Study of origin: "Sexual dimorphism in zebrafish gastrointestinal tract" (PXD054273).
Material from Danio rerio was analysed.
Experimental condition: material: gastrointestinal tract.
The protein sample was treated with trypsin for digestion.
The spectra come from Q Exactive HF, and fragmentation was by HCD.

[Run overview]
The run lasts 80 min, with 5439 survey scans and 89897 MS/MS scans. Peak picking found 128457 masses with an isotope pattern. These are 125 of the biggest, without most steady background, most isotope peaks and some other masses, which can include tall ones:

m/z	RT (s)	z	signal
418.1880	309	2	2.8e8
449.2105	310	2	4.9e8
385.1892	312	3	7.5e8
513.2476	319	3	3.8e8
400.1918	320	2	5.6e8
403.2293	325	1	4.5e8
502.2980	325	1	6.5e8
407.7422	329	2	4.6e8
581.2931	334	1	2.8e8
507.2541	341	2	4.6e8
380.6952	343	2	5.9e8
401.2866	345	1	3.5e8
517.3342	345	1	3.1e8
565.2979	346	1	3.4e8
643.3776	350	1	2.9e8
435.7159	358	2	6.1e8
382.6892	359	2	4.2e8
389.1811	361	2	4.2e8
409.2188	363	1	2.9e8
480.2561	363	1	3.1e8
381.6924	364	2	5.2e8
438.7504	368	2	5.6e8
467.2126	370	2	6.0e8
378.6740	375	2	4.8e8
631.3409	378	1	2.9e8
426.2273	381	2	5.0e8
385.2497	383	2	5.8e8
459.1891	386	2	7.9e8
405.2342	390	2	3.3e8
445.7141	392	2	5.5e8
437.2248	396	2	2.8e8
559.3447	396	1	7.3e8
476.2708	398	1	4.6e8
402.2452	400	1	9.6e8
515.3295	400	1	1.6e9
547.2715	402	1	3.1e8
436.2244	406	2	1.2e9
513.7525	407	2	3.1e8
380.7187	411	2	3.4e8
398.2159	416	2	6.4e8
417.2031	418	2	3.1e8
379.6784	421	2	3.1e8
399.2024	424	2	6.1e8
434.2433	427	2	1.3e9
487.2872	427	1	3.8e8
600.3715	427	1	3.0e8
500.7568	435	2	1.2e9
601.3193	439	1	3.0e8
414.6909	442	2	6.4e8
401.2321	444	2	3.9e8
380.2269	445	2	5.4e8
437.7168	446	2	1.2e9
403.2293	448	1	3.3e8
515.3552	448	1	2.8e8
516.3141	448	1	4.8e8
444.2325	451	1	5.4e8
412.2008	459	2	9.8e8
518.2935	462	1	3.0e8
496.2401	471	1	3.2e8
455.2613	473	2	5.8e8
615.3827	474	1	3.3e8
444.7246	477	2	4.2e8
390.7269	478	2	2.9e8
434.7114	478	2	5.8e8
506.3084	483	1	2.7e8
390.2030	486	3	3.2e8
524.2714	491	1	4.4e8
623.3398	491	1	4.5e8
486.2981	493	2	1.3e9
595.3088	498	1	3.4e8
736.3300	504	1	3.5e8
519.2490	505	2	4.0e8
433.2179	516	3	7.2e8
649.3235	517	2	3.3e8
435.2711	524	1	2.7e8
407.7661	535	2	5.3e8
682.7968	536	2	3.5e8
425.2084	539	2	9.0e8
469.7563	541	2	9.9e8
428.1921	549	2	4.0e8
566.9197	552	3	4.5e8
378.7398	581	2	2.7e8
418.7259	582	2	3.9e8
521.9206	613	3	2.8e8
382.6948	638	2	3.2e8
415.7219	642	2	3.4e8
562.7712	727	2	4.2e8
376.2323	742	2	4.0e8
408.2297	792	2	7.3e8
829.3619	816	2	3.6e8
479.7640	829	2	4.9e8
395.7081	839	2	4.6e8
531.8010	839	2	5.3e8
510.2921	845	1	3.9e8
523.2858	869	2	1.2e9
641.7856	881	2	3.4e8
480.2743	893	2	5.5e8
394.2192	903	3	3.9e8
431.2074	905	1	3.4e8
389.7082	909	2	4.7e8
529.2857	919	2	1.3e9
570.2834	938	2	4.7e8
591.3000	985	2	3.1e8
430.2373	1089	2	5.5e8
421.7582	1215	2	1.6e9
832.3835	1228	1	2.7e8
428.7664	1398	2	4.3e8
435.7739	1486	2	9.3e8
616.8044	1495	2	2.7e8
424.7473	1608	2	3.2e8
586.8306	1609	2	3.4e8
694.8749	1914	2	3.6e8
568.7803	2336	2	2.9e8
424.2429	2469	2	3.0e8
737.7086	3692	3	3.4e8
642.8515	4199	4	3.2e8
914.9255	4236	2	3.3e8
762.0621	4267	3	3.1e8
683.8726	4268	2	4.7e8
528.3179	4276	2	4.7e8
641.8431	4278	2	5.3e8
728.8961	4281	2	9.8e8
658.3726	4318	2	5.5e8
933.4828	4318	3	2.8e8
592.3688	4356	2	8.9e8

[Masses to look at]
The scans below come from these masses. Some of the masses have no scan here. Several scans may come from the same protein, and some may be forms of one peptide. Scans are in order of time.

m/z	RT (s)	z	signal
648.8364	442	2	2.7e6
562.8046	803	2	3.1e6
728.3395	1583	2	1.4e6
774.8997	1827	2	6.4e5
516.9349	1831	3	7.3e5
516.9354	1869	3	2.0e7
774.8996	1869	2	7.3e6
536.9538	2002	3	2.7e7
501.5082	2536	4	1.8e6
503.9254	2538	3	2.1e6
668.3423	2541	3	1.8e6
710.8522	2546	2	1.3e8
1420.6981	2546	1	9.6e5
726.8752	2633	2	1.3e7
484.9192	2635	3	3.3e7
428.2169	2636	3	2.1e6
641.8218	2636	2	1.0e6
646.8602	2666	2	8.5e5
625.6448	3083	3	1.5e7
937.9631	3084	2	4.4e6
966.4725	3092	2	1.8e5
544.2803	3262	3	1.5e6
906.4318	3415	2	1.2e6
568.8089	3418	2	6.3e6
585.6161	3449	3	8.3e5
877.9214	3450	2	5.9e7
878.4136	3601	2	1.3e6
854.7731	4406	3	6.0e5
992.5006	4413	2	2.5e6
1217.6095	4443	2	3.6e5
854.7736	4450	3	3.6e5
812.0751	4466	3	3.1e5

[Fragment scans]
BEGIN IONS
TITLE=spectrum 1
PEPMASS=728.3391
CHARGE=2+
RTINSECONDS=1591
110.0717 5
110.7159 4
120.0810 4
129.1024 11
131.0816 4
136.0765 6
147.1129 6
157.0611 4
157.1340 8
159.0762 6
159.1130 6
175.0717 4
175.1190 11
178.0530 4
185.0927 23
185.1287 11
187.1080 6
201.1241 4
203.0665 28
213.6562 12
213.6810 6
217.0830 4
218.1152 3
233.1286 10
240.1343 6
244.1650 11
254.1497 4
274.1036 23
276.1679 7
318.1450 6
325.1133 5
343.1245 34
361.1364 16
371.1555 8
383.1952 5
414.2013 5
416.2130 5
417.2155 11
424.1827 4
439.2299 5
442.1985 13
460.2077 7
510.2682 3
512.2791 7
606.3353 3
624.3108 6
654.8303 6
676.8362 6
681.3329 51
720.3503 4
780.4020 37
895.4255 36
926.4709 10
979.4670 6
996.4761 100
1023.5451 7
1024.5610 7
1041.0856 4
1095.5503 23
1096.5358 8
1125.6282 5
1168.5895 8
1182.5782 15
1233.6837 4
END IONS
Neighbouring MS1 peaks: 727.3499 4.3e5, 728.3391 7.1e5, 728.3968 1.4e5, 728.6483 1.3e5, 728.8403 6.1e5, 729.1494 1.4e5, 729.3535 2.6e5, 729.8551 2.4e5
Candidate sequences: {"SDASVTDVGNAYTR": "99%"}
Peaks accounted for: {"int(AS-CO)": 131.0816, "Imm-Y": 136.0765, "int(AS)": 159.0762, "int(SV-CO)": 159.1130, "a2": 175.0717, "y1": 175.1190, "int(SV)": 187.1080, "int(VT)": 201.1241, "b2": 203.0665, "int(TD)": 217.0830, "b3": 274.1036, "y2": 276.1679, "b4-H2O": 343.1245, "b4": 361.1364, "y3": 439.2299, "b5-H2O": 442.1985, "b5": 460.2077, "y4": 510.2682, "y5": 624.3108, "y6": 681.3329, "y7": 780.4020, "y8": 895.4255, "y9": 996.4761, "y10": 1095.5503, "y11": 1182.5782}

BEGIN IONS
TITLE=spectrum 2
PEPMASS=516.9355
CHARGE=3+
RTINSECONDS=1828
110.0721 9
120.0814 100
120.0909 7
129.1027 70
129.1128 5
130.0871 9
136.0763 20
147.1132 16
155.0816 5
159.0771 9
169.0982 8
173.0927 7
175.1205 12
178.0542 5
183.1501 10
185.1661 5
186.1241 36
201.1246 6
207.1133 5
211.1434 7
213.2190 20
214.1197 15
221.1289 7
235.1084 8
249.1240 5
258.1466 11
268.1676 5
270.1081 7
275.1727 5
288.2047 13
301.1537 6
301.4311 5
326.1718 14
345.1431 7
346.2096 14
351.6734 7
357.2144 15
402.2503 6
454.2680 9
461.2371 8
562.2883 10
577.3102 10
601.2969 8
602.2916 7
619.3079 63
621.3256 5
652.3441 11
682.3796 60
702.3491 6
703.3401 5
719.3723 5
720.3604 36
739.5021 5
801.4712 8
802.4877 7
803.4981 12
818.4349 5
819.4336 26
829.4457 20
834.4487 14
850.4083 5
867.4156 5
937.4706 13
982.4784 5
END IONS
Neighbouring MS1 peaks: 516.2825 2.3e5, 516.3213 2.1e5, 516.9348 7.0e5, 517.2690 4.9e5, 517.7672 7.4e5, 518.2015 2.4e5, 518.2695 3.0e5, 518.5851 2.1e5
Candidate sequences: {"KVEPLDFTGTDAQK": "99%"}
Peaks accounted for: {"Imm-F": 120.0814, "y1-H2O": 129.1027, "y1-NH3": 130.0871, "y1": 147.1132, "int(TG)": 159.0771, "b2-NH3": 211.1434, "int(FT-CO)": 221.1289, "int(FT)": 249.1240, "y2-NH3": 258.1466, "y2": 275.1727, "y6-H2O²⁺": 301.1537, "int(VEP)": 326.1718, "int(GTDA)": 345.1431, "y3": 346.2096, "y7-H2O²⁺": 351.6734, "b3": 357.2144, "b4": 454.2680, "y4": 461.2371, "y5": 562.2883, "y6-H2O": 601.2969, "y6": 619.3079, "b6": 682.3796, "y7-H2O": 702.3491, "y7": 720.3604, "b7": 829.4457, "y8": 867.4156}

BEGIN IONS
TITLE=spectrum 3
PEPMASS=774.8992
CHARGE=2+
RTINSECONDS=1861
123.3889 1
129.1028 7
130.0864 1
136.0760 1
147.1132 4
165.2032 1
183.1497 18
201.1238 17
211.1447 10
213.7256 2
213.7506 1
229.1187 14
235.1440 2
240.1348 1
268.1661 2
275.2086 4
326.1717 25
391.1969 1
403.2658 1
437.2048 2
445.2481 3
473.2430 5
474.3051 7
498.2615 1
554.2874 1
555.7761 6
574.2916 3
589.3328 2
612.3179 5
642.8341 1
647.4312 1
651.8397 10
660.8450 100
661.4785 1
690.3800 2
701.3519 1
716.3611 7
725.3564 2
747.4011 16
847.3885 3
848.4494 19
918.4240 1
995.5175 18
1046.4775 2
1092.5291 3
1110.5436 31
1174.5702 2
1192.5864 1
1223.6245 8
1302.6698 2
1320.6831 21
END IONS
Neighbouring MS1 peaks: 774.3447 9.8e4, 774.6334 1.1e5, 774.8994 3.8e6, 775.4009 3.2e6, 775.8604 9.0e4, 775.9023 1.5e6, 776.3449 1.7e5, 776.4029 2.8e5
Candidate sequences: {"VEPLDFTGTDAQKK": "99%"}
Peaks accounted for: {"y1-H2O": 129.1028, "y1-NH3": 130.0864, "y1": 147.1132, "int(PL-CO)": 183.1497, "a2": 201.1238, "int(PL)": 211.1447, "b2": 229.1187, "y2": 275.2086, "b3": 326.1717, "y3": 403.2658, "int(PLDF)": 473.2430, "y4": 474.3051, "y9²⁺": 498.2615, "b5": 554.2874, "y10²⁺": 555.7761, "int(PLDFT)": 574.2916, "y5": 589.3328, "y11²⁺": 612.3179, "y12-H2O²⁺": 651.8397, "y12²⁺": 660.8450, "y6": 690.3800, "b6": 701.3519, "y13-H2O²⁺": 716.3611, "y7": 747.4011, "y8": 848.4494, "y9": 995.5175, "y10-H2O": 1092.5291, "y10": 1110.5436, "y11": 1223.6245, "y12-H2O": 1302.6698, "y12": 1320.6831}

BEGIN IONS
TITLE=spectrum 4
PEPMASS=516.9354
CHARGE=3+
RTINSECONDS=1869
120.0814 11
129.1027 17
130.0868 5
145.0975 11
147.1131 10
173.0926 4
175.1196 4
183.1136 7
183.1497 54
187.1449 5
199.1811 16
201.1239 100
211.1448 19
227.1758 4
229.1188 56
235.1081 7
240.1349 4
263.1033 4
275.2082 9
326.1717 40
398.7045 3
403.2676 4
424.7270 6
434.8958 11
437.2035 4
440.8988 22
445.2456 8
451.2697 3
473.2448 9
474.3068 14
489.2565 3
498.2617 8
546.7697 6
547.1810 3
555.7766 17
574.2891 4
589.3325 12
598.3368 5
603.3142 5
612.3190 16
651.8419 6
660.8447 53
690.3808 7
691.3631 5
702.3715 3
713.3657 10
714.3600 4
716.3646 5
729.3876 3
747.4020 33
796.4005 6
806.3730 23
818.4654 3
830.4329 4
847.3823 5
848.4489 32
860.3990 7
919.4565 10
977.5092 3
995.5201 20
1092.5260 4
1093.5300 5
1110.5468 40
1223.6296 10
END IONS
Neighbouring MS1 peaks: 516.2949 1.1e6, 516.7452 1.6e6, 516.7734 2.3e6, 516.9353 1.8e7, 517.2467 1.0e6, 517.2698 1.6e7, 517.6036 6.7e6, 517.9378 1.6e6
Same neutral mass as scan 3, in a different charge state and at about the same time. Shared peaks include that scan's y8, y9, y9²⁺, y10, y10²⁺, y11, y11²⁺ and y12²⁺.
Candidate sequences: {"VEPLDFTGTDAQKK": "99%"}
Peaks accounted for: {"Imm-F": 120.0814, "y1-H2O": 129.1027, "y1-NH3": 130.0868, "y1": 147.1131, "int(PL-CO)": 183.1497, "a2": 201.1239, "int(PL)": 211.1448, "b2": 229.1188, "int(DF-CO)": 235.1081, "int(DF)": 263.1033, "y2": 275.2082, "b3": 326.1717, "y3": 403.2676, "y8²⁺": 424.7270, "y12³⁺": 440.8988, "y4": 474.3068, "y9-H2O²⁺": 489.2565, "y9²⁺": 498.2617, "y10-H2O²⁺": 546.7697, "y10²⁺": 555.7766, "int(PLDFT)": 574.2891, "y5": 589.3325, "y11-H2O²⁺": 603.3142, "y11²⁺": 612.3190, "y12-H2O²⁺": 651.8419, "y12²⁺": 660.8447, "y6": 690.3808, "y13-H2O²⁺": 716.3646, "y7-H2O": 729.3876, "y7": 747.4020, "y8-H2O": 830.4329, "y8": 848.4489, "y9-H2O": 977.5092, "y9": 995.5201, "y10-H2O": 1092.5260, "y10-H2O iso1": 1093.5300, "y10": 1110.5468, "y11": 1223.6296}

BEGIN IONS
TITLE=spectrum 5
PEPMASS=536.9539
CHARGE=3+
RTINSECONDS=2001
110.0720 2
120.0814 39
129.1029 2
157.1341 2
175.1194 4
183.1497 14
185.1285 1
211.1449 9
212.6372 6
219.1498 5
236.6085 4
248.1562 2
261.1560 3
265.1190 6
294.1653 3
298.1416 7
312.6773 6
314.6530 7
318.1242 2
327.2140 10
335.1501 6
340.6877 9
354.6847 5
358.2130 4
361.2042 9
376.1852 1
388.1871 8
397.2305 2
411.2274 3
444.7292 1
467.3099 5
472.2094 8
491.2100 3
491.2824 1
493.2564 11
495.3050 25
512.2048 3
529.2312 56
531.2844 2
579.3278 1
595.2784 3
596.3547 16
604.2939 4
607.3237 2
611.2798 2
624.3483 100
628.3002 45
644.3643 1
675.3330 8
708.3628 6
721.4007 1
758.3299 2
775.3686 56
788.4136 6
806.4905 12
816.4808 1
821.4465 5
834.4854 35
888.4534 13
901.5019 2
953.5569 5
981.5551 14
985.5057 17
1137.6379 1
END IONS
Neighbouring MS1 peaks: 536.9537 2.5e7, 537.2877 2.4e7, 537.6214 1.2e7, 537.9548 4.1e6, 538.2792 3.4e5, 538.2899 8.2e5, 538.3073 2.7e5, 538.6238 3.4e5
Candidate sequences: {"RGIPAEPLFVGHC[+57.0215]R": "99%"}
Peaks accounted for: {"Imm-H": 110.0720, "Imm-F": 120.0814, "y1": 175.1194, "int(IP-CO)": 183.1497, "int(IP)": 211.1449, "b4²⁺": 212.6372, "y3²⁺": 236.6085, "b5²⁺": 248.1562, "y4²⁺": 265.1190, "int(PAE)": 298.1416, "b6²⁺": 312.6773, "y5²⁺": 314.6530, "y2-NH3": 318.1242, "b3": 327.2140, "y2": 335.1501, "int(PLF)": 358.2130, "b7²⁺": 361.2042, "y6²⁺": 388.1871, "int(IPAE)": 411.2274, "y7²⁺": 444.7292, "a5": 467.3099, "y3": 472.2094, "b9²⁺": 491.2824, "y8²⁺": 493.2564, "b5": 495.3050, "y4-NH3": 512.2048, "y4": 529.2312, "a6": 596.3547, "b6-NH3": 607.3237, "b6": 624.3483, "y5": 628.3002, "b7": 721.4007, "y6": 775.3686, "a8": 806.4905, "b8-H2O": 816.4808, "b8": 834.4854, "y7": 888.4534, "a9": 953.5569, "b9": 981.5551, "y8": 985.5057, "b11": 1137.6379}

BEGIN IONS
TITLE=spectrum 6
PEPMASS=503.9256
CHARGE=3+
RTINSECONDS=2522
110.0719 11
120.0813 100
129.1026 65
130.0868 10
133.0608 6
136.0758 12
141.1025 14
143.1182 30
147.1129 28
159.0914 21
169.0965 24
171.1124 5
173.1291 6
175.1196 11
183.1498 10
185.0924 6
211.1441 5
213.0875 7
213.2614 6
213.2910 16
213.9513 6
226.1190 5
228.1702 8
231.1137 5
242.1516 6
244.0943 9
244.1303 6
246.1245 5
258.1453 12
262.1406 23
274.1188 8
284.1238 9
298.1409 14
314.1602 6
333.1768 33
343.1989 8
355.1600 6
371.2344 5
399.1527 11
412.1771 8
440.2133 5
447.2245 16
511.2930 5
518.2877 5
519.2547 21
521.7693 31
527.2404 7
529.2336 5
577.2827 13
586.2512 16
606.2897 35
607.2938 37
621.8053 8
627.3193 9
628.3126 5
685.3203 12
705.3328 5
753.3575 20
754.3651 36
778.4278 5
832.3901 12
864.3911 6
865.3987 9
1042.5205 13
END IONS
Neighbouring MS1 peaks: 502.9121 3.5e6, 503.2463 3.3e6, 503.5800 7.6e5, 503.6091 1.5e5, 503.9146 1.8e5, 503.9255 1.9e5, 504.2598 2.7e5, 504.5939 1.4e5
Candidate sequences: {"GIPAEPLFVGH[+57.0215]C[+57.0215]R": "90%"}
Peaks accounted for: {"Imm-H": 110.0719, "Imm-F": 120.0813, "a2": 143.1182, "b2": 171.1124, "y1": 175.1196, "int(PAE)": 298.1409, "y11³⁺": 447.2245, "y8²⁺": 521.7693, "y3": 529.2336, "y9-H2O²⁺": 577.2827, "y4": 586.2512, "y10²⁺": 621.8053, "y5": 685.3203, "y6": 832.3901, "y8": 1042.5205}

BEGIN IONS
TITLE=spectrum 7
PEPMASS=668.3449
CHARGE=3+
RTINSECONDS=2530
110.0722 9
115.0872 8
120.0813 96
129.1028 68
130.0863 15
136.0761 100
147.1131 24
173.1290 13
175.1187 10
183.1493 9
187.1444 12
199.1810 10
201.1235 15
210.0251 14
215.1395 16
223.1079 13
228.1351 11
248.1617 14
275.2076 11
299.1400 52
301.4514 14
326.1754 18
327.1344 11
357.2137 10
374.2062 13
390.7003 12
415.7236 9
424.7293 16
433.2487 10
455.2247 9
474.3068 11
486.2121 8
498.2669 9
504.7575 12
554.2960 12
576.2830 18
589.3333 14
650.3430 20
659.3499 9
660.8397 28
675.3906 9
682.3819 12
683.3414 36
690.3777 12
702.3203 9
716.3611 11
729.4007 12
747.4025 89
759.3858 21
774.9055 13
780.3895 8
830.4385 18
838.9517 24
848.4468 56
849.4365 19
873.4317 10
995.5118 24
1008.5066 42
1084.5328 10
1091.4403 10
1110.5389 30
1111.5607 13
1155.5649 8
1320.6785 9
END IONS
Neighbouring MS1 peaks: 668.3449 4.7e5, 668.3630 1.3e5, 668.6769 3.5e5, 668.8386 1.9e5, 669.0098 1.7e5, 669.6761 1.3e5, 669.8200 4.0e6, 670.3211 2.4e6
Compared with scan 4, this peptide measures about 454.23 Da heavier. Shared peaks include scan 4's y6, y7, y8, y8²⁺, y9, y9²⁺, y10 and y12²⁺. Moved by the same mass: scan 4's b2 to 683.3414 (b5 here), b3 to 780.3895 (b6 here).
Candidate sequences: {"YYKVEPLDFTGTDAQKK": "99%"}
Peaks accounted for: {"Imm-F": 120.0813, "y1-H2O": 129.1028, "y1-NH3": 130.0863, "Imm-Y": 136.0761, "y1": 147.1131, "y2": 275.2076, "a2": 299.1400, "b2": 327.1344, "int(KVE)": 357.2137, "y7²⁺": 374.2062, "b6²⁺": 390.7003, "y8-H2O²⁺": 415.7236, "y8²⁺": 424.7293, "b3": 455.2247, "y4": 474.3068, "y9²⁺": 498.2669, "b8²⁺": 504.7575, "b4": 554.2960, "y5": 589.3333, "y12²⁺": 660.8397, "b5": 683.3414, "y6": 690.3777, "y13-H2O²⁺": 716.3611, "y7-H2O": 729.4007, "y7": 747.4025, "y14²⁺": 774.9055, "b6": 780.3895, "y8-H2O": 830.4385, "y15²⁺": 838.9517, "y8": 848.4468, "y9": 995.5118, "b8": 1008.5066, "y10": 1110.5389, "b9": 1155.5649, "y12": 1320.6785}

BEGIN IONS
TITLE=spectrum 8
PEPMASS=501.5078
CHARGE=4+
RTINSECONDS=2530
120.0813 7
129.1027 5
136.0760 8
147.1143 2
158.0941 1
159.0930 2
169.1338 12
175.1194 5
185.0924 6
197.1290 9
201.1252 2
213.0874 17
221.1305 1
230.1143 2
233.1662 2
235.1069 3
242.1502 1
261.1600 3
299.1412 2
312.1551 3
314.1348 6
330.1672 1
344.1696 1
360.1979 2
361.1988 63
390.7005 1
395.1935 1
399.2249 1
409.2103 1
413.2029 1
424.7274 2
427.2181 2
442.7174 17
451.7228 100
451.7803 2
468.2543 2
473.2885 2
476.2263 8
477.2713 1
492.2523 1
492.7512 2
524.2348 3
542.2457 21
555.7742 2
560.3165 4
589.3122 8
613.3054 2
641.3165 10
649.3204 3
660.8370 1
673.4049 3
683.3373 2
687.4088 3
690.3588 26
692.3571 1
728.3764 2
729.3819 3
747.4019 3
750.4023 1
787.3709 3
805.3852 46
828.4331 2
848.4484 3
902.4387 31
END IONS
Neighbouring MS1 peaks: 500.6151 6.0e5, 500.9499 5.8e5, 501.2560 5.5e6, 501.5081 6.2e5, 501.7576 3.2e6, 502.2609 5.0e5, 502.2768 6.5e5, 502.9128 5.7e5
The same neutral mass as scan 7, in a different charge state and at about the same time. Recurring here: that scan's b5, b6²⁺, y1, y7, y8, y8²⁺ and y12²⁺.
Candidate sequences: {"YYKVEPLDFTGTDAQKK": "90%"}
Peaks accounted for: {"Imm-F": 120.0813, "y1-H2O": 129.1027, "Imm-Y": 136.0760, "y1": 147.1143, "a2": 299.1412, "b6²⁺": 390.7005, "y8²⁺": 424.7274, "y10²⁺": 555.7742, "y12²⁺": 660.8370, "b5": 683.3373, "y7-H2O": 729.3819, "y7": 747.4019, "y8": 848.4484}

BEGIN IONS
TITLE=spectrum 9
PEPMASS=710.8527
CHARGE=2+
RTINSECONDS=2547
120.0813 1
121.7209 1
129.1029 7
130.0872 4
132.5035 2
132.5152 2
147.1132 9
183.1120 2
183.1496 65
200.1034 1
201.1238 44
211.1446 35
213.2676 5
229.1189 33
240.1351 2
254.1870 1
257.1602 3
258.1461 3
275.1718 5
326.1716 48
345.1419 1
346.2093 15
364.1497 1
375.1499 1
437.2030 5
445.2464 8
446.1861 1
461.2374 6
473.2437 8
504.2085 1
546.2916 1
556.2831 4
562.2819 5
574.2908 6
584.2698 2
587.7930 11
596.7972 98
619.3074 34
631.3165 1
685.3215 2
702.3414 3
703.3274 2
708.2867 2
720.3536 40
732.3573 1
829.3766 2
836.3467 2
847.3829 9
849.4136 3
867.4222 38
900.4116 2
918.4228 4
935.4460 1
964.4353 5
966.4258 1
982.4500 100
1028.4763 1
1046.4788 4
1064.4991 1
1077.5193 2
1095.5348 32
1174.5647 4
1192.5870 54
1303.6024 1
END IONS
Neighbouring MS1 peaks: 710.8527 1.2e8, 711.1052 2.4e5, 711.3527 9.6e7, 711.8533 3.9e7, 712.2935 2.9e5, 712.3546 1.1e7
Relative to scan 3, the neutral mass is about 128.09 Da lighter. Shared peaks include scan 3's b2, b3 and y1. Shifted by that mass: scan 3's y3 to 275.1718 (y2 here), y4 to 346.2093 (y3 here), y5 to 461.2374 (y4 here), y6 to 562.2819 (y5 here), y7 to 619.3074 (y6 here).
Candidate sequences: {"VEPLDFTGTDAQK": "99%"}
Peaks accounted for: {"Imm-F": 120.0813, "y1-H2O": 129.1029, "y1-NH3": 130.0872, "y1": 147.1132, "int(PL-CO)": 183.1496, "int(AQ)": 200.1034, "a2": 201.1238, "int(PL)": 211.1446, "b2": 229.1189, "y2-H2O": 257.1602, "y2-NH3": 258.1461, "y2": 275.1718, "b3": 326.1716, "int(GTDA)": 345.1419, "y3": 346.2093, "int(DFT)": 364.1497, "int(TGTD)": 375.1499, "y4": 461.2374, "int(PLDF)": 473.2437, "y5": 562.2819, "int(PLDFT)": 574.2908, "y11-H2O²⁺": 587.7930, "y11²⁺": 596.7972, "y6": 619.3074, "p-NH3²⁺": 702.3414, "y7-NH3": 703.3274, "y7": 720.3536, "y8-H2O": 849.4136, "y8": 867.4222, "y9-H2O": 964.4353, "y9": 982.4500, "y10-H2O": 1077.5193, "y10": 1095.5348, "y11": 1192.5870}

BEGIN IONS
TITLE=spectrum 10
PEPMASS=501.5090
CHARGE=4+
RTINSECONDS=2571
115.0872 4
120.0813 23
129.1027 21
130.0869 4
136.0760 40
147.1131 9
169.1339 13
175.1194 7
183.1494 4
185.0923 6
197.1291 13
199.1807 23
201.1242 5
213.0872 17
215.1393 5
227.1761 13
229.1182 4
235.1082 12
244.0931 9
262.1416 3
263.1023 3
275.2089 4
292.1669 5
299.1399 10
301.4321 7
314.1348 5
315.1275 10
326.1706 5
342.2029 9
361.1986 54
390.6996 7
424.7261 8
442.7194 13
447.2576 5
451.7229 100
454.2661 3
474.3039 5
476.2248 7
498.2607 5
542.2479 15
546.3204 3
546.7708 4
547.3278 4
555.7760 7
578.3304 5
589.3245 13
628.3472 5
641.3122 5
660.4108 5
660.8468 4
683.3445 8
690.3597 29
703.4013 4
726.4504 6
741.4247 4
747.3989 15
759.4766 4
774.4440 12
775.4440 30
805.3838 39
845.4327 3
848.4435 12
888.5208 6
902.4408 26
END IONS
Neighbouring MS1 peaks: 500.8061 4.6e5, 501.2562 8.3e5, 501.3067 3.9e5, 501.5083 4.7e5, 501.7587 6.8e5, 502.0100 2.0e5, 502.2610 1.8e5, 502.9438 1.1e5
The same precursor as scan 8. Recurring here: that scan's b5, b6²⁺, y1, y7, y8, y8²⁺, y10²⁺ and y12²⁺.
Candidate sequences: {"YYKVEPLDFTGTDAQKK": "99%"}
Peaks accounted for: {"Imm-F": 120.0813, "y1-H2O": 129.1027, "y1-NH3": 130.0869, "Imm-Y": 136.0760, "y1": 147.1131, "y2": 275.2089, "a2": 299.1399, "int(DAQ)": 315.1275, "int(VEP)": 326.1706, "b6²⁺": 390.6996, "y8²⁺": 424.7261, "int(KVEP)": 454.2661, "y4": 474.3039, "y9²⁺": 498.2607, "y10-H2O²⁺": 546.7708, "y10²⁺": 555.7760, "y5": 589.3245, "y12²⁺": 660.8468, "b5": 683.3445, "y7": 747.3989, "y8": 848.4435}

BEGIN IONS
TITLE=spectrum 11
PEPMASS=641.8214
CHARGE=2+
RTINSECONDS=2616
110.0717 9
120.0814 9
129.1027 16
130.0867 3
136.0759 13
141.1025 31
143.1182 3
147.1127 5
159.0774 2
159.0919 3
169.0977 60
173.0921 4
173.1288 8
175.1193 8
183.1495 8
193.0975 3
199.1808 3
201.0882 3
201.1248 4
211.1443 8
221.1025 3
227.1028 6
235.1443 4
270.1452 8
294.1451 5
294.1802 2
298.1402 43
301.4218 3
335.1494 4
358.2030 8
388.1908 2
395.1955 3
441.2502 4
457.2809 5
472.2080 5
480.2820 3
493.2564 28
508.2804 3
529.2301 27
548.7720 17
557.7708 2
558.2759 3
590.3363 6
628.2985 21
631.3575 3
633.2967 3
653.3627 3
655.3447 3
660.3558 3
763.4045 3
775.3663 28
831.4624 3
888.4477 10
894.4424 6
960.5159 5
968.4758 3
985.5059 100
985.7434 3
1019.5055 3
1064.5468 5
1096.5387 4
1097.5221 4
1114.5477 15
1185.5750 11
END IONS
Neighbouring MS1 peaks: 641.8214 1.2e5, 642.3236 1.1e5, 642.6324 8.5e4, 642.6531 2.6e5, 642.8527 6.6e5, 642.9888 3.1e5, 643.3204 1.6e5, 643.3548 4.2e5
Relative to scan 5, this peptide measures about 326.21 Da lighter. The peaks in common include that scan's y3, y4, y5, y6, y6²⁺, y7, y8 and y8²⁺. Shifted by that mass: that scan's b5 to 169.0977 (b2 here), b6 to 298.1402 (b3 here), b7 to 395.1955 (b4 here), b8 to 508.2804 (b5 here), b9 to 655.3447 (b6 here).
Candidate sequences: {"PAEPLFVGHC[+57.0215]R": "99%"}
Peaks accounted for: {"Imm-H": 110.0717, "Imm-F": 120.0814, "a2": 141.1025, "b2": 169.0977, "int(AE-CO)": 173.0921, "y1": 175.1193, "int(PL-CO)": 183.1495, "int(AE)": 201.0882, "int(PL)": 211.1443, "int(EP)": 227.1028, "a3": 270.1452, "b3": 298.1402, "y2": 335.1494, "y6²⁺": 388.1908, "b4": 395.1955, "int(PLFV)": 457.2809, "y3": 472.2080, "a5": 480.2820, "y8²⁺": 493.2564, "b5": 508.2804, "y4": 529.2301, "y9-H2O²⁺": 548.7720, "y9²⁺": 557.7708, "y9²⁺ iso1": 558.2759, "y5": 628.2985, "b6": 655.3447, "y6": 775.3663, "y7": 888.4477, "y8-NH3": 968.4758, "y8": 985.5059, "y9-H2O": 1096.5387, "y9-NH3": 1097.5221, "y9": 1114.5477, "y10": 1185.5750}

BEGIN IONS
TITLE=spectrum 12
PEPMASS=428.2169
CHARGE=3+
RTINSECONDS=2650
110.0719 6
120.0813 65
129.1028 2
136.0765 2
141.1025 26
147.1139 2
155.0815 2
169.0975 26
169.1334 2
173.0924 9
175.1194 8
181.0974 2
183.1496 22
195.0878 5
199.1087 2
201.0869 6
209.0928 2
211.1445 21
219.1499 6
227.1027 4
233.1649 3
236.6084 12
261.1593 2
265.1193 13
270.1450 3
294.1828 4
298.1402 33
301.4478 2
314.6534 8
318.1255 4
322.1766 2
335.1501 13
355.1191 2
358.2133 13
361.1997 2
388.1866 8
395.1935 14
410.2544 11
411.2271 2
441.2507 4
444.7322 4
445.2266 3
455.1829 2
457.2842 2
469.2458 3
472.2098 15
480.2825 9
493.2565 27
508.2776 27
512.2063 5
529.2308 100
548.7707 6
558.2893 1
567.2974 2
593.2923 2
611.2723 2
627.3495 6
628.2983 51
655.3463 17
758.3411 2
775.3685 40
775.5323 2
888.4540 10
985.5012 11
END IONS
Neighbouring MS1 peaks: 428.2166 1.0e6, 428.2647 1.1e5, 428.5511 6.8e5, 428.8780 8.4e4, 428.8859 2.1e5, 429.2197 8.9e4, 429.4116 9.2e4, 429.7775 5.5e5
The same neutral mass as scan 11, at another charge. Shared peaks include that scan's y3, y4, y5, y6, y6²⁺, y7, y8 and y8²⁺.
Candidate sequences: {"PAEPLFVGHC[+57.0215]R": "99%"}
Peaks accounted for: {"Imm-H": 110.0719, "Imm-F": 120.0813, "a2": 141.1025, "b2": 169.0975, "int(AE-CO)": 173.0924, "y1": 175.1194, "int(PL-CO)": 183.1496, "int(GH)": 195.0878, "int(EP-CO)": 199.1087, "int(AE)": 201.0869, "int(EP-H2O)": 209.0928, "int(PL)": 211.1445, "int(EP)": 227.1027, "int(LF-CO)": 233.1649, "y3²⁺": 236.6084, "int(LF)": 261.1593, "y4²⁺": 265.1193, "a3": 270.1450, "b3": 298.1402, "y5²⁺": 314.6534, "y2-NH3": 318.1255, "y2": 335.1501, "int(GHC[+57.0215])": 355.1191, "int(PLF)": 358.2133, "y6²⁺": 388.1866, "b4": 395.1935, "int(AEPL)": 411.2271, "y7²⁺": 444.7322, "y3-NH3": 455.1829, "int(PLFV)": 457.2842, "y3": 472.2098, "a5": 480.2825, "y8²⁺": 493.2565, "b5": 508.2776, "y4-NH3": 512.2063, "y4": 529.2308, "y9-H2O²⁺": 548.7707, "y10²⁺": 593.2923, "y5-NH3": 611.2723, "a6": 627.3495, "y5": 628.2983, "b6": 655.3463, "y6-NH3": 758.3411, "y6": 775.3685, "y7": 888.4540, "y8": 985.5012}

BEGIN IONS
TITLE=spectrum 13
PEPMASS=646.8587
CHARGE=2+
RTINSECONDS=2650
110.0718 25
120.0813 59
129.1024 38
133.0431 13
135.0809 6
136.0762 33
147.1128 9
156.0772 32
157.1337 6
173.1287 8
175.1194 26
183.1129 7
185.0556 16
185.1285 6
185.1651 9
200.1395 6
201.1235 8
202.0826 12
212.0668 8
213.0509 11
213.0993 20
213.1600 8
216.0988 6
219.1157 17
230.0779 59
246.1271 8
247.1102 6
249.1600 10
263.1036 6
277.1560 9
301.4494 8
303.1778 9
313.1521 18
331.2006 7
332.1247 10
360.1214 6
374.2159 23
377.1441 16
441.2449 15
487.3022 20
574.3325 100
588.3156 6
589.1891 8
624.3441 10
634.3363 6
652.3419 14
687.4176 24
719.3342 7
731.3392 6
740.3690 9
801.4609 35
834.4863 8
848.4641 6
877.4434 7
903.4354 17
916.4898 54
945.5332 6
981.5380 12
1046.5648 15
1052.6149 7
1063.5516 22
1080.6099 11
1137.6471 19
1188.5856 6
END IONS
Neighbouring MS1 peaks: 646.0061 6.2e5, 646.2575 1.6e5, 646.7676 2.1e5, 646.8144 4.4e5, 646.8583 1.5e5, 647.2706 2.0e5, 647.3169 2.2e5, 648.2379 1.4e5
Against scan 5, the neutral mass is about 316.14 Da lighter. Recurring here: scan 5's b6, b8, b9 and b11. Moved by the same mass: that scan's y3 to 156.0772 (y1 here), y4 to 213.0993 (y2 here).
Candidate sequences: {"RGIPAEPLFVGH": "60%"}
Peaks accounted for: {"Imm-H": 110.0718, "Imm-F": 120.0813, "y1": 156.0772, "y2": 213.0993, "b6": 624.3441, "b8": 834.4863, "b9": 981.5380, "b10": 1080.6099, "b11": 1137.6471}

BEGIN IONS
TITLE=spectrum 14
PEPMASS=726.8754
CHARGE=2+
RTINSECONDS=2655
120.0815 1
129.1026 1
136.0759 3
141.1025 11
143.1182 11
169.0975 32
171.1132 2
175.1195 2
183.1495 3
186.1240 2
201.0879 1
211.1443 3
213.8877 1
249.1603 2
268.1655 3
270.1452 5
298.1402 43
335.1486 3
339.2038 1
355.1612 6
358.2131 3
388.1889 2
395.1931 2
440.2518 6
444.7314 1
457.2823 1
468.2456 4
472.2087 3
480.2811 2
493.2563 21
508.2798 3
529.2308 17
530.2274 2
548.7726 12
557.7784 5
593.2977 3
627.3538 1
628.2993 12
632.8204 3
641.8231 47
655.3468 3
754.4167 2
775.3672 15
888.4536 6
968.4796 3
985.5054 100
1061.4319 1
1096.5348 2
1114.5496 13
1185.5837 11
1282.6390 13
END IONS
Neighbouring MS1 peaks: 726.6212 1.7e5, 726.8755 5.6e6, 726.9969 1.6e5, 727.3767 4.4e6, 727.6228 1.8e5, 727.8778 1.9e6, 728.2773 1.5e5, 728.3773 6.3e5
Relative to scan 6, this peptide measures about 57.02 Da lighter. Recurring here: scan 6's b2 and y1. Shifted by that mass: that scan's y3 to 472.2087, y4 to 529.2308, y5 to 628.2993, y6 to 775.3672, y8 to 985.5054.
Candidate sequences: {"GIPAEPLFVGHC[+57.0215]R": "99%"}
Peaks accounted for: {"Imm-F": 120.0815, "int(PA-CO)": 141.1025, "a2": 143.1182, "int(PA)": 169.0975, "b2": 171.1132, "y1": 175.1195, "int(IP-CO)": 183.1495, "int(AE)": 201.0879, "int(IP)": 211.1443, "b3": 268.1655, "int(PAE)": 298.1402, "y2": 335.1486, "b4": 339.2038, "int(PLF)": 358.2131, "y6²⁺": 388.1889, "int(PAEP)": 395.1931, "a5": 440.2518, "y7²⁺": 444.7314, "int(PLFV)": 457.2823, "b5": 468.2456, "y3": 472.2087, "y8²⁺": 493.2563, "int(PAEPL)": 508.2798, "y4": 529.2308, "y9-H2O²⁺": 548.7726, "y9²⁺": 557.7784, "y10²⁺": 593.2977, "y5": 628.2993, "y11-H2O²⁺": 632.8204, "y11²⁺": 641.8231, "int(PAEPLF)": 655.3468, "y6": 775.3672, "y7": 888.4536, "y8-NH3": 968.4796, "y8": 985.5054, "y9-H2O": 1096.5348, "y9": 1114.5496, "y10": 1185.5837, "y11": 1282.6390}

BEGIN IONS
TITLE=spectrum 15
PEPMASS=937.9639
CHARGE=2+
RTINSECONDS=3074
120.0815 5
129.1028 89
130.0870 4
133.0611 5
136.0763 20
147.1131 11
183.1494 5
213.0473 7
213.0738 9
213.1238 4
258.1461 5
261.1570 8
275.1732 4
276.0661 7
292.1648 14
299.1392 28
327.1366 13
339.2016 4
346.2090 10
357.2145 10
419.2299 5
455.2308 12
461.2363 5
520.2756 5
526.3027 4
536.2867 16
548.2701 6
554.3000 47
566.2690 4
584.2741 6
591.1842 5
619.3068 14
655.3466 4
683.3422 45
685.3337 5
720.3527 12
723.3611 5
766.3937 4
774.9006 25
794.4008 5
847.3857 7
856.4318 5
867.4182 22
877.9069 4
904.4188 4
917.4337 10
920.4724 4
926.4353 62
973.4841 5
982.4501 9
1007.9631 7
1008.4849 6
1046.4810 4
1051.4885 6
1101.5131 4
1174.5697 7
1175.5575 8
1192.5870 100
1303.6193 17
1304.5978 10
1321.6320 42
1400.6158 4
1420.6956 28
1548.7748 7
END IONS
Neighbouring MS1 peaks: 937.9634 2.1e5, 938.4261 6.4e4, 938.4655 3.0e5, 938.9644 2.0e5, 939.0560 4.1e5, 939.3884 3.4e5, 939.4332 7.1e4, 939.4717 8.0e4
Relative to scan 8, this peptide measures about 128.09 Da lighter. Recurring here: scan 8's b5 and y1. Shifted by that mass: scan 8's y7 to 619.3068 (y6 here), y8 to 720.3527 (y7 here).
Candidate sequences: {"YYKVEPLDFTGTDAQK": "99%"}
Peaks accounted for: {"Imm-F": 120.0815, "y1-H2O": 129.1028, "y1-NH3": 130.0870, "Imm-Y": 136.0763, "y1": 147.1131, "y2-NH3": 258.1461, "y2": 275.1732, "int(YK)": 292.1648, "a2": 299.1392, "b2": 327.1366, "int(KVE-H2O)": 339.2016, "y3": 346.2090, "int(KVE)": 357.2145, "b3": 455.2308, "y4": 461.2363, "int(YKVE)": 520.2756, "a4": 526.3027, "b4-H2O": 536.2867, "y10²⁺": 548.2701, "b4": 554.3000, "y6": 619.3068, "a5": 655.3466, "b5": 683.3422, "y7": 720.3527, "y14-NH3²⁺": 766.3937, "y14²⁺": 774.9006, "y15²⁺": 856.4318, "y8": 867.4182, "y9": 982.4501, "y11-H2O": 1174.5697, "y11-NH3": 1175.5575, "y11": 1192.5870, "y12-H2O": 1303.6193, "y12-NH3": 1304.5978, "y12": 1321.6320, "y13": 1420.6956}

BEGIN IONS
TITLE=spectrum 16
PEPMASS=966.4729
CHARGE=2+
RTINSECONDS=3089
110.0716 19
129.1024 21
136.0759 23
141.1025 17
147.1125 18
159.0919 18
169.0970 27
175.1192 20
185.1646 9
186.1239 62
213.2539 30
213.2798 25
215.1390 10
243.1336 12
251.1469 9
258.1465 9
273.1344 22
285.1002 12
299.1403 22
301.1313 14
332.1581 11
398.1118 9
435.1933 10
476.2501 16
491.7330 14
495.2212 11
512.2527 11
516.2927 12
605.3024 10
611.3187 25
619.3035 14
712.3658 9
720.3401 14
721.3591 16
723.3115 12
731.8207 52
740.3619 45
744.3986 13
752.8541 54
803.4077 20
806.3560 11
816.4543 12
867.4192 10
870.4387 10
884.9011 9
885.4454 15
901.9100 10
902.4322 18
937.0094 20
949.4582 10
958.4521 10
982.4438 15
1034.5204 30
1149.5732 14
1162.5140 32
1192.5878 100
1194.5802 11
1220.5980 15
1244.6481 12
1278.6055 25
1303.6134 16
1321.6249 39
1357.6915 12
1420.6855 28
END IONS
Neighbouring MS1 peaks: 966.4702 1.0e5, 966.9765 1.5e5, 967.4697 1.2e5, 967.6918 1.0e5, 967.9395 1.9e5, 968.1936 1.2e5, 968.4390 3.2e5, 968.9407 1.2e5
Relative to scan 15, this peptide measures about 57.02 Da heavier. Shared peaks include that scan's y1, y6, y8, y9, y11, y12 and y13. Shifted by that mass, divided by the ion's charge: that scan's b3 to 512.2527, b4 to 611.3187, b5 to 740.3619, y14²⁺ to 803.4077.
Candidate sequences: {"YYK[+57.0215]VEPLDFTGTDAQK": "70%"}
Peaks accounted for: {"y1-H2O": 129.1024, "Imm-Y": 136.0759, "y1": 147.1125, "y2-NH3": 258.1465, "a2": 299.1403, "y9²⁺": 491.7330, "b3-NH3": 495.2212, "b3": 512.2527, "b4": 611.3187, "y6": 619.3035, "a5": 712.3658, "b5": 740.3619, "y14²⁺": 803.4077, "y8": 867.4192, "b15-NH3²⁺": 884.9011, "y9": 982.4438, "y11": 1192.5878, "b9-H2O": 1194.5802, "y12-H2O": 1303.6134, "y12": 1321.6249, "y13": 1420.6855}

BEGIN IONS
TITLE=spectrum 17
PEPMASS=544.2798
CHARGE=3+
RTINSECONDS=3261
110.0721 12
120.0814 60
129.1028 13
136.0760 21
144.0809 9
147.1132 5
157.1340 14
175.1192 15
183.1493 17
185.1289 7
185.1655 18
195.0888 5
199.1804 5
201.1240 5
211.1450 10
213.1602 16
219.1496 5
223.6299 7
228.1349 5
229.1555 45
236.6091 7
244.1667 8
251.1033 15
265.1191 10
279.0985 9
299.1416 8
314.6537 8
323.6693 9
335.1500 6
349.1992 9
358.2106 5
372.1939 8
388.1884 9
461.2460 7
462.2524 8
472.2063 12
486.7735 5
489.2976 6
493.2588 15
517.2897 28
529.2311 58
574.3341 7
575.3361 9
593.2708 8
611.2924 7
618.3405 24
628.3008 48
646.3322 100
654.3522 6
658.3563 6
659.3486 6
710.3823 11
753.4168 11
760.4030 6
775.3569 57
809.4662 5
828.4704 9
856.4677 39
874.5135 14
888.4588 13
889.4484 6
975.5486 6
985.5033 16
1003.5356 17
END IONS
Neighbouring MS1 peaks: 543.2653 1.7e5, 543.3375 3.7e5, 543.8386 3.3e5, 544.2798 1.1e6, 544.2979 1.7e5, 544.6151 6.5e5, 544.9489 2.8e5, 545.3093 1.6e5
Candidate sequences: no confident match

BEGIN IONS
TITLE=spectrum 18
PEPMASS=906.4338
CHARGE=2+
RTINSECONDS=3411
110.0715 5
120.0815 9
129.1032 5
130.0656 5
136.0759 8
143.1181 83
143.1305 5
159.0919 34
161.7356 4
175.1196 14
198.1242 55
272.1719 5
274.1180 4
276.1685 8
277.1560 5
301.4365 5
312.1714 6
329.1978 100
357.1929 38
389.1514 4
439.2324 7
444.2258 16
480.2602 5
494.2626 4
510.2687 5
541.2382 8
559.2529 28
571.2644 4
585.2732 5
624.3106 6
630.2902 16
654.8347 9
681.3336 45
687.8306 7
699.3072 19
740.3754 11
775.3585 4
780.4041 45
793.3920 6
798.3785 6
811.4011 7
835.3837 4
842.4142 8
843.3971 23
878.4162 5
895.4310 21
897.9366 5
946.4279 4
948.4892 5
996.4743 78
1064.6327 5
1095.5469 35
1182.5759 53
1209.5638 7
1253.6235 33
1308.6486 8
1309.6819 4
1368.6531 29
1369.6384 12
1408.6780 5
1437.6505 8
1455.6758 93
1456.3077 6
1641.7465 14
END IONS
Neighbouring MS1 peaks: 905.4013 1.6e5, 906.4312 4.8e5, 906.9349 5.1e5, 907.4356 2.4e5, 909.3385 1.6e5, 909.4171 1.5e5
Relative to scan 1, the neutral mass is about 356.19 Da heavier. Recurring here: that scan's y4, y5, y6, y7, y8, y9, y10 and y11. Moved by the same mass: that scan's b2 to 559.2529 (b4 here), b3 to 630.2902 (b5 here).
Candidate sequences: {"[+57.0215]-LWSDASVTDVGNAYTR": "80%"}
Peaks accounted for: {"Imm-Y": 136.0759, "a1": 143.1181, "Imm-W": 159.0919, "y1": 175.1196, "int(WS)": 274.1180, "y2": 276.1685, "a2": 329.1978, "b2": 357.1929, "y3": 439.2324, "b3": 444.2258, "y4": 510.2687, "b4-H2O": 541.2382, "b4": 559.2529, "y5": 624.3106, "b5": 630.2902, "y6": 681.3336, "b6-H2O": 699.3072, "y7": 780.4041, "b7-H2O": 798.3785, "y8": 895.4310, "y9": 996.4743, "y10": 1095.5469, "y11": 1182.5759, "y12": 1253.6235, "y13": 1368.6531, "y14": 1455.6758, "y15": 1641.7465}

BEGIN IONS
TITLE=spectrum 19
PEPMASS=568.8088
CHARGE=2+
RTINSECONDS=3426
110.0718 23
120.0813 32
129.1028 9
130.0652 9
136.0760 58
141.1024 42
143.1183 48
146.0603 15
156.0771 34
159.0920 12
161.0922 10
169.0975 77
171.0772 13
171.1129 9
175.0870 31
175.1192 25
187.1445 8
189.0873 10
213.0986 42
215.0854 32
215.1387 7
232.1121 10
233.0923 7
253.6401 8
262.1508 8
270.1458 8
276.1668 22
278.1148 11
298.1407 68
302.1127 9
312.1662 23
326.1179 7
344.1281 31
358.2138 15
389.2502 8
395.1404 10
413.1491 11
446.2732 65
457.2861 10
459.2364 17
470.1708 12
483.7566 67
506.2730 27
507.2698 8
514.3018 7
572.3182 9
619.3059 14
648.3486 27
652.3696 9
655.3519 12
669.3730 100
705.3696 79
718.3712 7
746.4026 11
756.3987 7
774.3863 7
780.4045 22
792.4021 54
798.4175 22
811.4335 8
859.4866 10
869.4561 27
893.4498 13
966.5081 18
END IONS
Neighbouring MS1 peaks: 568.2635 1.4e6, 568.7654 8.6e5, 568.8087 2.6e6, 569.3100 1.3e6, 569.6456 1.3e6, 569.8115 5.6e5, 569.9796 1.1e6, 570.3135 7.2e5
Against scan 14, the neutral mass is about 316.13 Da lighter. The peaks in common include scan 14's b2. Moved by the same mass: that scan's y3 to 156.0771 (y1 here), y4 to 213.0986 (y2 here), y5 to 312.1662 (y3 here), y6 to 459.2364 (y4 here), y7 to 572.3182 (y5 here).
Candidate sequences: {"GIPAEPLFVGH": "99%"}
Peaks accounted for: {"Imm-H": 110.0718, "Imm-F": 120.0813, "a2": 143.1183, "y1": 156.0771, "b2": 171.1129, "y2": 213.0986, "int(PAE)": 298.1407, "y3": 312.1662, "int(PLF)": 358.2138, "y4": 459.2364, "y9²⁺": 483.7566, "int(PLFVG)": 514.3018, "y5": 572.3182, "y6": 669.3730, "y7-H2O": 780.4045, "y7": 798.4175, "y8": 869.4561, "y9": 966.5081}

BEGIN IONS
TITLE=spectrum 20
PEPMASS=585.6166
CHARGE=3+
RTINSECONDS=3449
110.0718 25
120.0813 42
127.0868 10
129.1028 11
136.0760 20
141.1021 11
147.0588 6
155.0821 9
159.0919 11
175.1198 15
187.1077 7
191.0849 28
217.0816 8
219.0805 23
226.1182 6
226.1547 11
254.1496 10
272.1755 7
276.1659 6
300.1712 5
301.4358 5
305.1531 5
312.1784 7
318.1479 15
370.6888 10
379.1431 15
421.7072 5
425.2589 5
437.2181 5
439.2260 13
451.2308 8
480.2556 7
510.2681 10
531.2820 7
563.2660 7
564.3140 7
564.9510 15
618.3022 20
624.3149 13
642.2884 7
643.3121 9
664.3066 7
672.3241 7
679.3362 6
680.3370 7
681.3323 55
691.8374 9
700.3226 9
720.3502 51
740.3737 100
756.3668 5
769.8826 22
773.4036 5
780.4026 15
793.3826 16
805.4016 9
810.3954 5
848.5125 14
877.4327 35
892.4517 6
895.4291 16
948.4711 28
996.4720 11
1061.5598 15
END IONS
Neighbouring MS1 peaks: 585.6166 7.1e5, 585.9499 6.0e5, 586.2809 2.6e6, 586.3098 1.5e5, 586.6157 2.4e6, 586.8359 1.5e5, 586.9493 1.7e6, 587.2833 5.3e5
Compared with scan 1, the neutral mass is about 299.16 Da heavier. The peaks in common include that scan's y2, y3, y4, y5, y6, y7, y8 and y9.
Candidate sequences: {"LWSDASVTDVGNAYTR": "99%"}
Peaks accounted for: {"Imm-Y": 136.0760, "Imm-W": 159.0919, "y1": 175.1198, "a2": 272.1755, "y2": 276.1659, "b2": 300.1712, "y3": 439.2260, "y4": 510.2681, "y12-H2O²⁺": 618.3022, "y5": 624.3149, "b6-H2O": 642.2884, "y6-NH3": 664.3066, "y6": 681.3323, "y7": 780.4026, "y8": 895.4291, "y9": 996.4720}

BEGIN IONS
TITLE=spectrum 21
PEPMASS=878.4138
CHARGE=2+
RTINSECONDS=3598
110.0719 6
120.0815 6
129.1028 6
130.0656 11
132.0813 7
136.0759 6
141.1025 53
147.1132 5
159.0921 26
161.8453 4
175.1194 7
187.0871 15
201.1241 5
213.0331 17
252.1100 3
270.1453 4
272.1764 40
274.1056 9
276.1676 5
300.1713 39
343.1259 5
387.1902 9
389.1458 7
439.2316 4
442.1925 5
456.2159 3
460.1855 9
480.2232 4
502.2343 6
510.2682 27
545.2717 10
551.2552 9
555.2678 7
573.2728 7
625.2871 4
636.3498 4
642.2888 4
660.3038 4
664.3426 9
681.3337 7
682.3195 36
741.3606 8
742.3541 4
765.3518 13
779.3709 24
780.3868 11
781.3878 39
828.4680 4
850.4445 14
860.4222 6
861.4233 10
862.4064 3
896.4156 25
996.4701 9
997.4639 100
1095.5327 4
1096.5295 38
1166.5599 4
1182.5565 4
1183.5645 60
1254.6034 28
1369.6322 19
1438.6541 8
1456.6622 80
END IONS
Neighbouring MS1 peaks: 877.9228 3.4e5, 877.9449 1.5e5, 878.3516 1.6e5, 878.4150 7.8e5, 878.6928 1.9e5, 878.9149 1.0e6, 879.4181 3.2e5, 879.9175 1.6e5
Compared with scan 20, this peptide measures about 0.99 Da heavier. The peaks in common include that scan's b2, y1, y2, y3 and y4. Moved by the same mass: scan 20's y6 to 682.3195, y7 to 781.3878, y8 to 896.4156, y9 to 997.4639.
Candidate sequences: {"LWSDASVTDVGN[+0.9840]AYTR": "99%"}
Peaks accounted for: {"Imm-Y": 136.0759, "Imm-W": 159.0921, "y1": 175.1194, "int(VT)": 201.1241, "a2": 272.1764, "int(SDA)": 274.1056, "y2": 276.1676, "b2": 300.1713, "int(WSD)": 389.1458, "y3": 439.2316, "int(WSDA)": 460.1855, "b4": 502.2343, "y4": 510.2682, "a5": 545.2717, "b5": 573.2728, "b6-H2O": 642.2888, "b6": 660.3038, "y6": 682.3195, "b7-H2O": 741.3606, "y7": 781.3878, "b8": 860.4222, "y8": 896.4156, "y9": 997.4639, "y10": 1096.5295, "y11": 1183.5645, "y12": 1254.6034, "y13": 1369.6322, "y14-H2O": 1438.6541, "y14": 1456.6622}

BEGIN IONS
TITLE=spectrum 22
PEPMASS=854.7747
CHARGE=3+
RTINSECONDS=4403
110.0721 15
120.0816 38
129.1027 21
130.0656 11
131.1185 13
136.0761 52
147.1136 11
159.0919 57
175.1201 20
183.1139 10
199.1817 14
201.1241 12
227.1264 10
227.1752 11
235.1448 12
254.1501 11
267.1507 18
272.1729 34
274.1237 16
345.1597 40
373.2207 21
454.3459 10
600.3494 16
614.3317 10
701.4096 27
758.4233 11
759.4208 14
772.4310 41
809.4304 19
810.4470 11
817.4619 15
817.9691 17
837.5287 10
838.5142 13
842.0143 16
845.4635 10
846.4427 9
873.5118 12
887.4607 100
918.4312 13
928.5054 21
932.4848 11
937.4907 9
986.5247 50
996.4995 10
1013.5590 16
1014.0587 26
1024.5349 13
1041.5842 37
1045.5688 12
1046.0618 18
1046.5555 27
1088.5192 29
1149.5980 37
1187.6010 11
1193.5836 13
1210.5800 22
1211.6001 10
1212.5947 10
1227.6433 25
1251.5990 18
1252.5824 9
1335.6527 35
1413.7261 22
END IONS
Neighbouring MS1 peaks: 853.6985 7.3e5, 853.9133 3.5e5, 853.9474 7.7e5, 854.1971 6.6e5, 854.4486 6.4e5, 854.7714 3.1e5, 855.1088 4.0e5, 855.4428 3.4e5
Candidate sequences: {"KLVIGGEAC[+57.0215]LWGEYVDATNLTPR": "99%"}
Peaks accounted for: {"Imm-Y": 136.0761, "Imm-W": 159.0919, "y1": 175.1201, "y4-NH3²⁺": 235.1448, "y2": 272.1729, "int(C[+57.0215]L)": 274.1237, "int(AC[+57.0215]L)": 345.1597, "y3": 373.2207, "b4": 454.3459, "y5": 600.3494, "b11²⁺": 614.3317, "y7": 772.4310, "y8": 887.4607, "b9": 928.5054, "y9": 986.5247, "b10-NH3": 1024.5349, "b10": 1041.5842, "y10": 1149.5980, "b11": 1227.6433, "y12": 1335.6527, "b13": 1413.7261}

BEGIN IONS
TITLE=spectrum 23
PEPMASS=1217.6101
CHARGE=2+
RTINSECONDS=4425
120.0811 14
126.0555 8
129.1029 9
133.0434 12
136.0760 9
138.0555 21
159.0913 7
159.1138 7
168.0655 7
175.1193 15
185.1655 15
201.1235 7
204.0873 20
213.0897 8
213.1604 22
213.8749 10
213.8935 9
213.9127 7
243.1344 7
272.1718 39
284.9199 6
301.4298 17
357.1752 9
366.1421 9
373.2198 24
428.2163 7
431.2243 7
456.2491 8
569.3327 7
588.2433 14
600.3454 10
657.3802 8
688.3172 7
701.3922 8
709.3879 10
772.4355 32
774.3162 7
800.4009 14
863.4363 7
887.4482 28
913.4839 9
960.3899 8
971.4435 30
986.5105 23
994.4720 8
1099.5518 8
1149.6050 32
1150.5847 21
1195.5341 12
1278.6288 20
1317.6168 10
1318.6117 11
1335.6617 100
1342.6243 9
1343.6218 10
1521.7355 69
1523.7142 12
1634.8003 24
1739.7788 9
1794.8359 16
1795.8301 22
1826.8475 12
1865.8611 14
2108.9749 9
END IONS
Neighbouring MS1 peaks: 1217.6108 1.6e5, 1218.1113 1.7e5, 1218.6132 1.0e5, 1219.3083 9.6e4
Relative to scan 22, this peptide measures about 128.10 Da lighter. Shared peaks include scan 22's y2, y3, y5, y7, y8, y9, y10 and y12. Moved by the same mass: that scan's b9 to 800.4009 (b8 here), b10 to 913.4839 (b9 here), b11 to 1099.5518 (b10 here).
Candidate sequences: {"LVIGGEAC[+57.0215]LWGEYVDATNLTPR": "99%"}
Peaks accounted for: {"Imm-C(cam)": 133.0434, "Imm-Y": 136.0760, "Imm-W": 159.0913, "y1": 175.1193, "a2": 185.1655, "b2": 213.1604, "y2": 272.1718, "int(IGGE)": 357.1752, "y3": 373.2198, "b6": 569.3327, "y5": 600.3454, "y6": 701.3922, "y7": 772.4355, "b8": 800.4009, "y8": 887.4482, "b9": 913.4839, "y9": 986.5105, "b10": 1099.5518, "y10": 1149.6050, "y11": 1278.6288, "y12-NH3": 1318.6117, "y12": 1335.6617, "y13": 1521.7355, "y14": 1634.8003, "y15": 1794.8359, "y15 iso1": 1795.8301, "y16": 1865.8611, "y19": 2108.9749}

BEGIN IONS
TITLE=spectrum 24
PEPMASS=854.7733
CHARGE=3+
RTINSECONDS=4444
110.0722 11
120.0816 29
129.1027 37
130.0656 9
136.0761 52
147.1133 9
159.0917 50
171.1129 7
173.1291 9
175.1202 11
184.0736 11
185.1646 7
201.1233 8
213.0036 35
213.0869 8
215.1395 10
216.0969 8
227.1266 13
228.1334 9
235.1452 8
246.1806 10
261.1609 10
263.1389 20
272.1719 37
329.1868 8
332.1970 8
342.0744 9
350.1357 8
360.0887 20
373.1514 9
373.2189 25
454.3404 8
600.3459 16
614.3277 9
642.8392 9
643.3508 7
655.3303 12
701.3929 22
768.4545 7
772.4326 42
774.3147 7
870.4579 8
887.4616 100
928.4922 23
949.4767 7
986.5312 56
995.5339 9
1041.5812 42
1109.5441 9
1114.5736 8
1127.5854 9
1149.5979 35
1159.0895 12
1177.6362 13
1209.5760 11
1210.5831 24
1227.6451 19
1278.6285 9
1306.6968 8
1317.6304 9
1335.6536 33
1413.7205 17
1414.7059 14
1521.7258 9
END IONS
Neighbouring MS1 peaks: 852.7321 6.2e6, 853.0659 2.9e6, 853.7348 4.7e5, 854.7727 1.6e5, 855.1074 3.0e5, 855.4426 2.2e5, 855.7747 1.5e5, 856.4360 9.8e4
The same precursor as scan 22. The peaks in common include that scan's y2, y3, y5, y7, y8, y9, y10 and y12.
Candidate sequences: {"KLVIGGEAC[+57.0215]LWGEYVDATNLTPR": "99%"}
Peaks accounted for: {"Imm-Y": 136.0761, "Imm-W": 159.0917, "int(IG)": 171.1129, "y1": 175.1202, "int(LT)": 215.1395, "int(TN)": 216.0969, "int(NL)": 228.1334, "y4-NH3²⁺": 235.1452, "int(YV)": 263.1389, "y2": 272.1719, "int(GEY)": 350.1357, "int(WGE)": 373.1514, "y3": 373.2189, "b4": 454.3404, "y5": 600.3459, "b11²⁺": 614.3277, "b12²⁺": 642.8392, "y6": 701.3929, "b8": 768.4545, "y7": 772.4326, "y8": 887.4616, "b9": 928.4922, "y9": 986.5312, "b10": 1041.5812, "y10": 1149.5979, "b11": 1227.6451, "y11": 1278.6285, "y12-H2O": 1317.6304, "y12": 1335.6536, "b13": 1413.7205, "y13": 1521.7258}

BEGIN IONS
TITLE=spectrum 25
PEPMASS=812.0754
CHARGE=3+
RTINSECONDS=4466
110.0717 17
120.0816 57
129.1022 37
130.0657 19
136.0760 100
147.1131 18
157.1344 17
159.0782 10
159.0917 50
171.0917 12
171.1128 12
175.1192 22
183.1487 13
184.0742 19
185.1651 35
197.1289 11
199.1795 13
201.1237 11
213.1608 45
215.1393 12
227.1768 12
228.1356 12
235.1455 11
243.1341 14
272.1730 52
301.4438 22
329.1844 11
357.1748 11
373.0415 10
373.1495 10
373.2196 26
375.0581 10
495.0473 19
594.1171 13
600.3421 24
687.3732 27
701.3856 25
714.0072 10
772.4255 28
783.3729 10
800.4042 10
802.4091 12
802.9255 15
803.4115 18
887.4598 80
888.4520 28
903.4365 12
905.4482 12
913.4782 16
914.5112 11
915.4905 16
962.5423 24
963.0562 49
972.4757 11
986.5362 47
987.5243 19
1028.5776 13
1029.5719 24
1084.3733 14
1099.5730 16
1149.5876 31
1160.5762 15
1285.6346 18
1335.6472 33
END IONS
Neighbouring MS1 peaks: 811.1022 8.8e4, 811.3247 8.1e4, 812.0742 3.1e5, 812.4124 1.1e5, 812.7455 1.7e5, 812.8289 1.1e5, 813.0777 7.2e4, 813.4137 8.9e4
The same neutral mass as scan 23, in a different charge state. Shared peaks include that scan's y2, y3, y5, y6, y7, y8, y10 and y12.
Candidate sequences: {"LVIGGEAC[+57.0215]LWGEYVDATNLTPR": "99%"}
Peaks accounted for: {"Imm-Y": 136.0760, "Imm-W": 159.0917, "int(IG)": 171.1128, "y1": 175.1192, "a2": 185.1651, "int(LT-H2O)": 197.1289, "b2": 213.1608, "int(LT)": 215.1393, "int(NL)": 228.1356, "y4-NH3²⁺": 235.1455, "y2": 272.1730, "int(TNL)": 329.1844, "int(IGGE)": 357.1748, "int(WGE)": 373.1495, "y3": 373.2196, "y5": 600.3421, "y6": 701.3856, "y7": 772.4255, "b8": 800.4042, "y8": 887.4598, "b9": 913.4782, "y9": 986.5362, "b10": 1099.5730, "y10": 1149.5876, "b12": 1285.6346, "y12": 1335.6472}

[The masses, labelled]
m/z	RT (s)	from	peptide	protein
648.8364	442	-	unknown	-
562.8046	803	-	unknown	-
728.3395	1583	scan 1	SDASVTDVGNAYTR	hexb
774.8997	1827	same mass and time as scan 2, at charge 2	KVEPLDFTGTDAQK	hexb
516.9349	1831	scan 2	KVEPLDFTGTDAQK	hexb
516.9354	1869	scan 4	VEPLDFTGTDAQKK	hexb
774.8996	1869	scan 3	VEPLDFTGTDAQKK	hexb
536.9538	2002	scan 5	RGIPAEPLFVGHC[+57.0215]R	hexb
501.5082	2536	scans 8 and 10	YYKVEPLDFTGTDAQKK	hexb
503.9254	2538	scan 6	GIPAEPLFVGH[+57.0215]C[+57.0215]R	hexb
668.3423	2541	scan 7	YYKVEPLDFTGTDAQKK	hexb
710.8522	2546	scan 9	VEPLDFTGTDAQK	hexb
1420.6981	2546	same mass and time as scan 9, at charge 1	VEPLDFTGTDAQK	hexb
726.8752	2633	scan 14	GIPAEPLFVGHC[+57.0215]R	hexb
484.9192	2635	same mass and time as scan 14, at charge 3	GIPAEPLFVGHC[+57.0215]R	hexb
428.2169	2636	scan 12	PAEPLFVGHC[+57.0215]R	hexb
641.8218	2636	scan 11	PAEPLFVGHC[+57.0215]R	hexb
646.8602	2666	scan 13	RGIPAEPLFVGH (uncertain)	hexb, if the peptide is right
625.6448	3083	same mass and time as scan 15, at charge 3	YYKVEPLDFTGTDAQK	hexb
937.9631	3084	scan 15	YYKVEPLDFTGTDAQK	hexb
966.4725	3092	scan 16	YYK[+57.0215]VEPLDFTGTDAQK (uncertain)	hexb, if the peptide is right
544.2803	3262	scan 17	unknown	-
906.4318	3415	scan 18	[+57.0215]-LWSDASVTDVGNAYTR (uncertain)	hexb, if the peptide is right
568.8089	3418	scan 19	GIPAEPLFVGH	hexb
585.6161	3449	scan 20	LWSDASVTDVGNAYTR	hexb
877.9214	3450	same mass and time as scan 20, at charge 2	LWSDASVTDVGNAYTR	hexb
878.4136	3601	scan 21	LWSDASVTDVGN[+0.9840]AYTR	hexb
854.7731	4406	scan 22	KLVIGGEAC[+57.0215]LWGEYVDATNLTPR	hexb
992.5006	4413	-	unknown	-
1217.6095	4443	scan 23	LVIGGEAC[+57.0215]LWGEYVDATNLTPR	hexb
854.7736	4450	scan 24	KLVIGGEAC[+57.0215]LWGEYVDATNLTPR	hexb
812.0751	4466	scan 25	LVIGGEAC[+57.0215]LWGEYVDATNLTPR	hexb

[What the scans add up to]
- Scans 1, 2, 3, 4, 5, 6, 7, 8, 9, 10, 11, 12, 14, 15, 19, 20, 21, 22, 23, 24 and 25: 13 peptides of Beta-hexosaminidase (hexb, A2BHD8). These scans cover residues 446-484, 496-511 and 522-535 of its 541 residues. Scans 13, 16 and 18 may belong here too.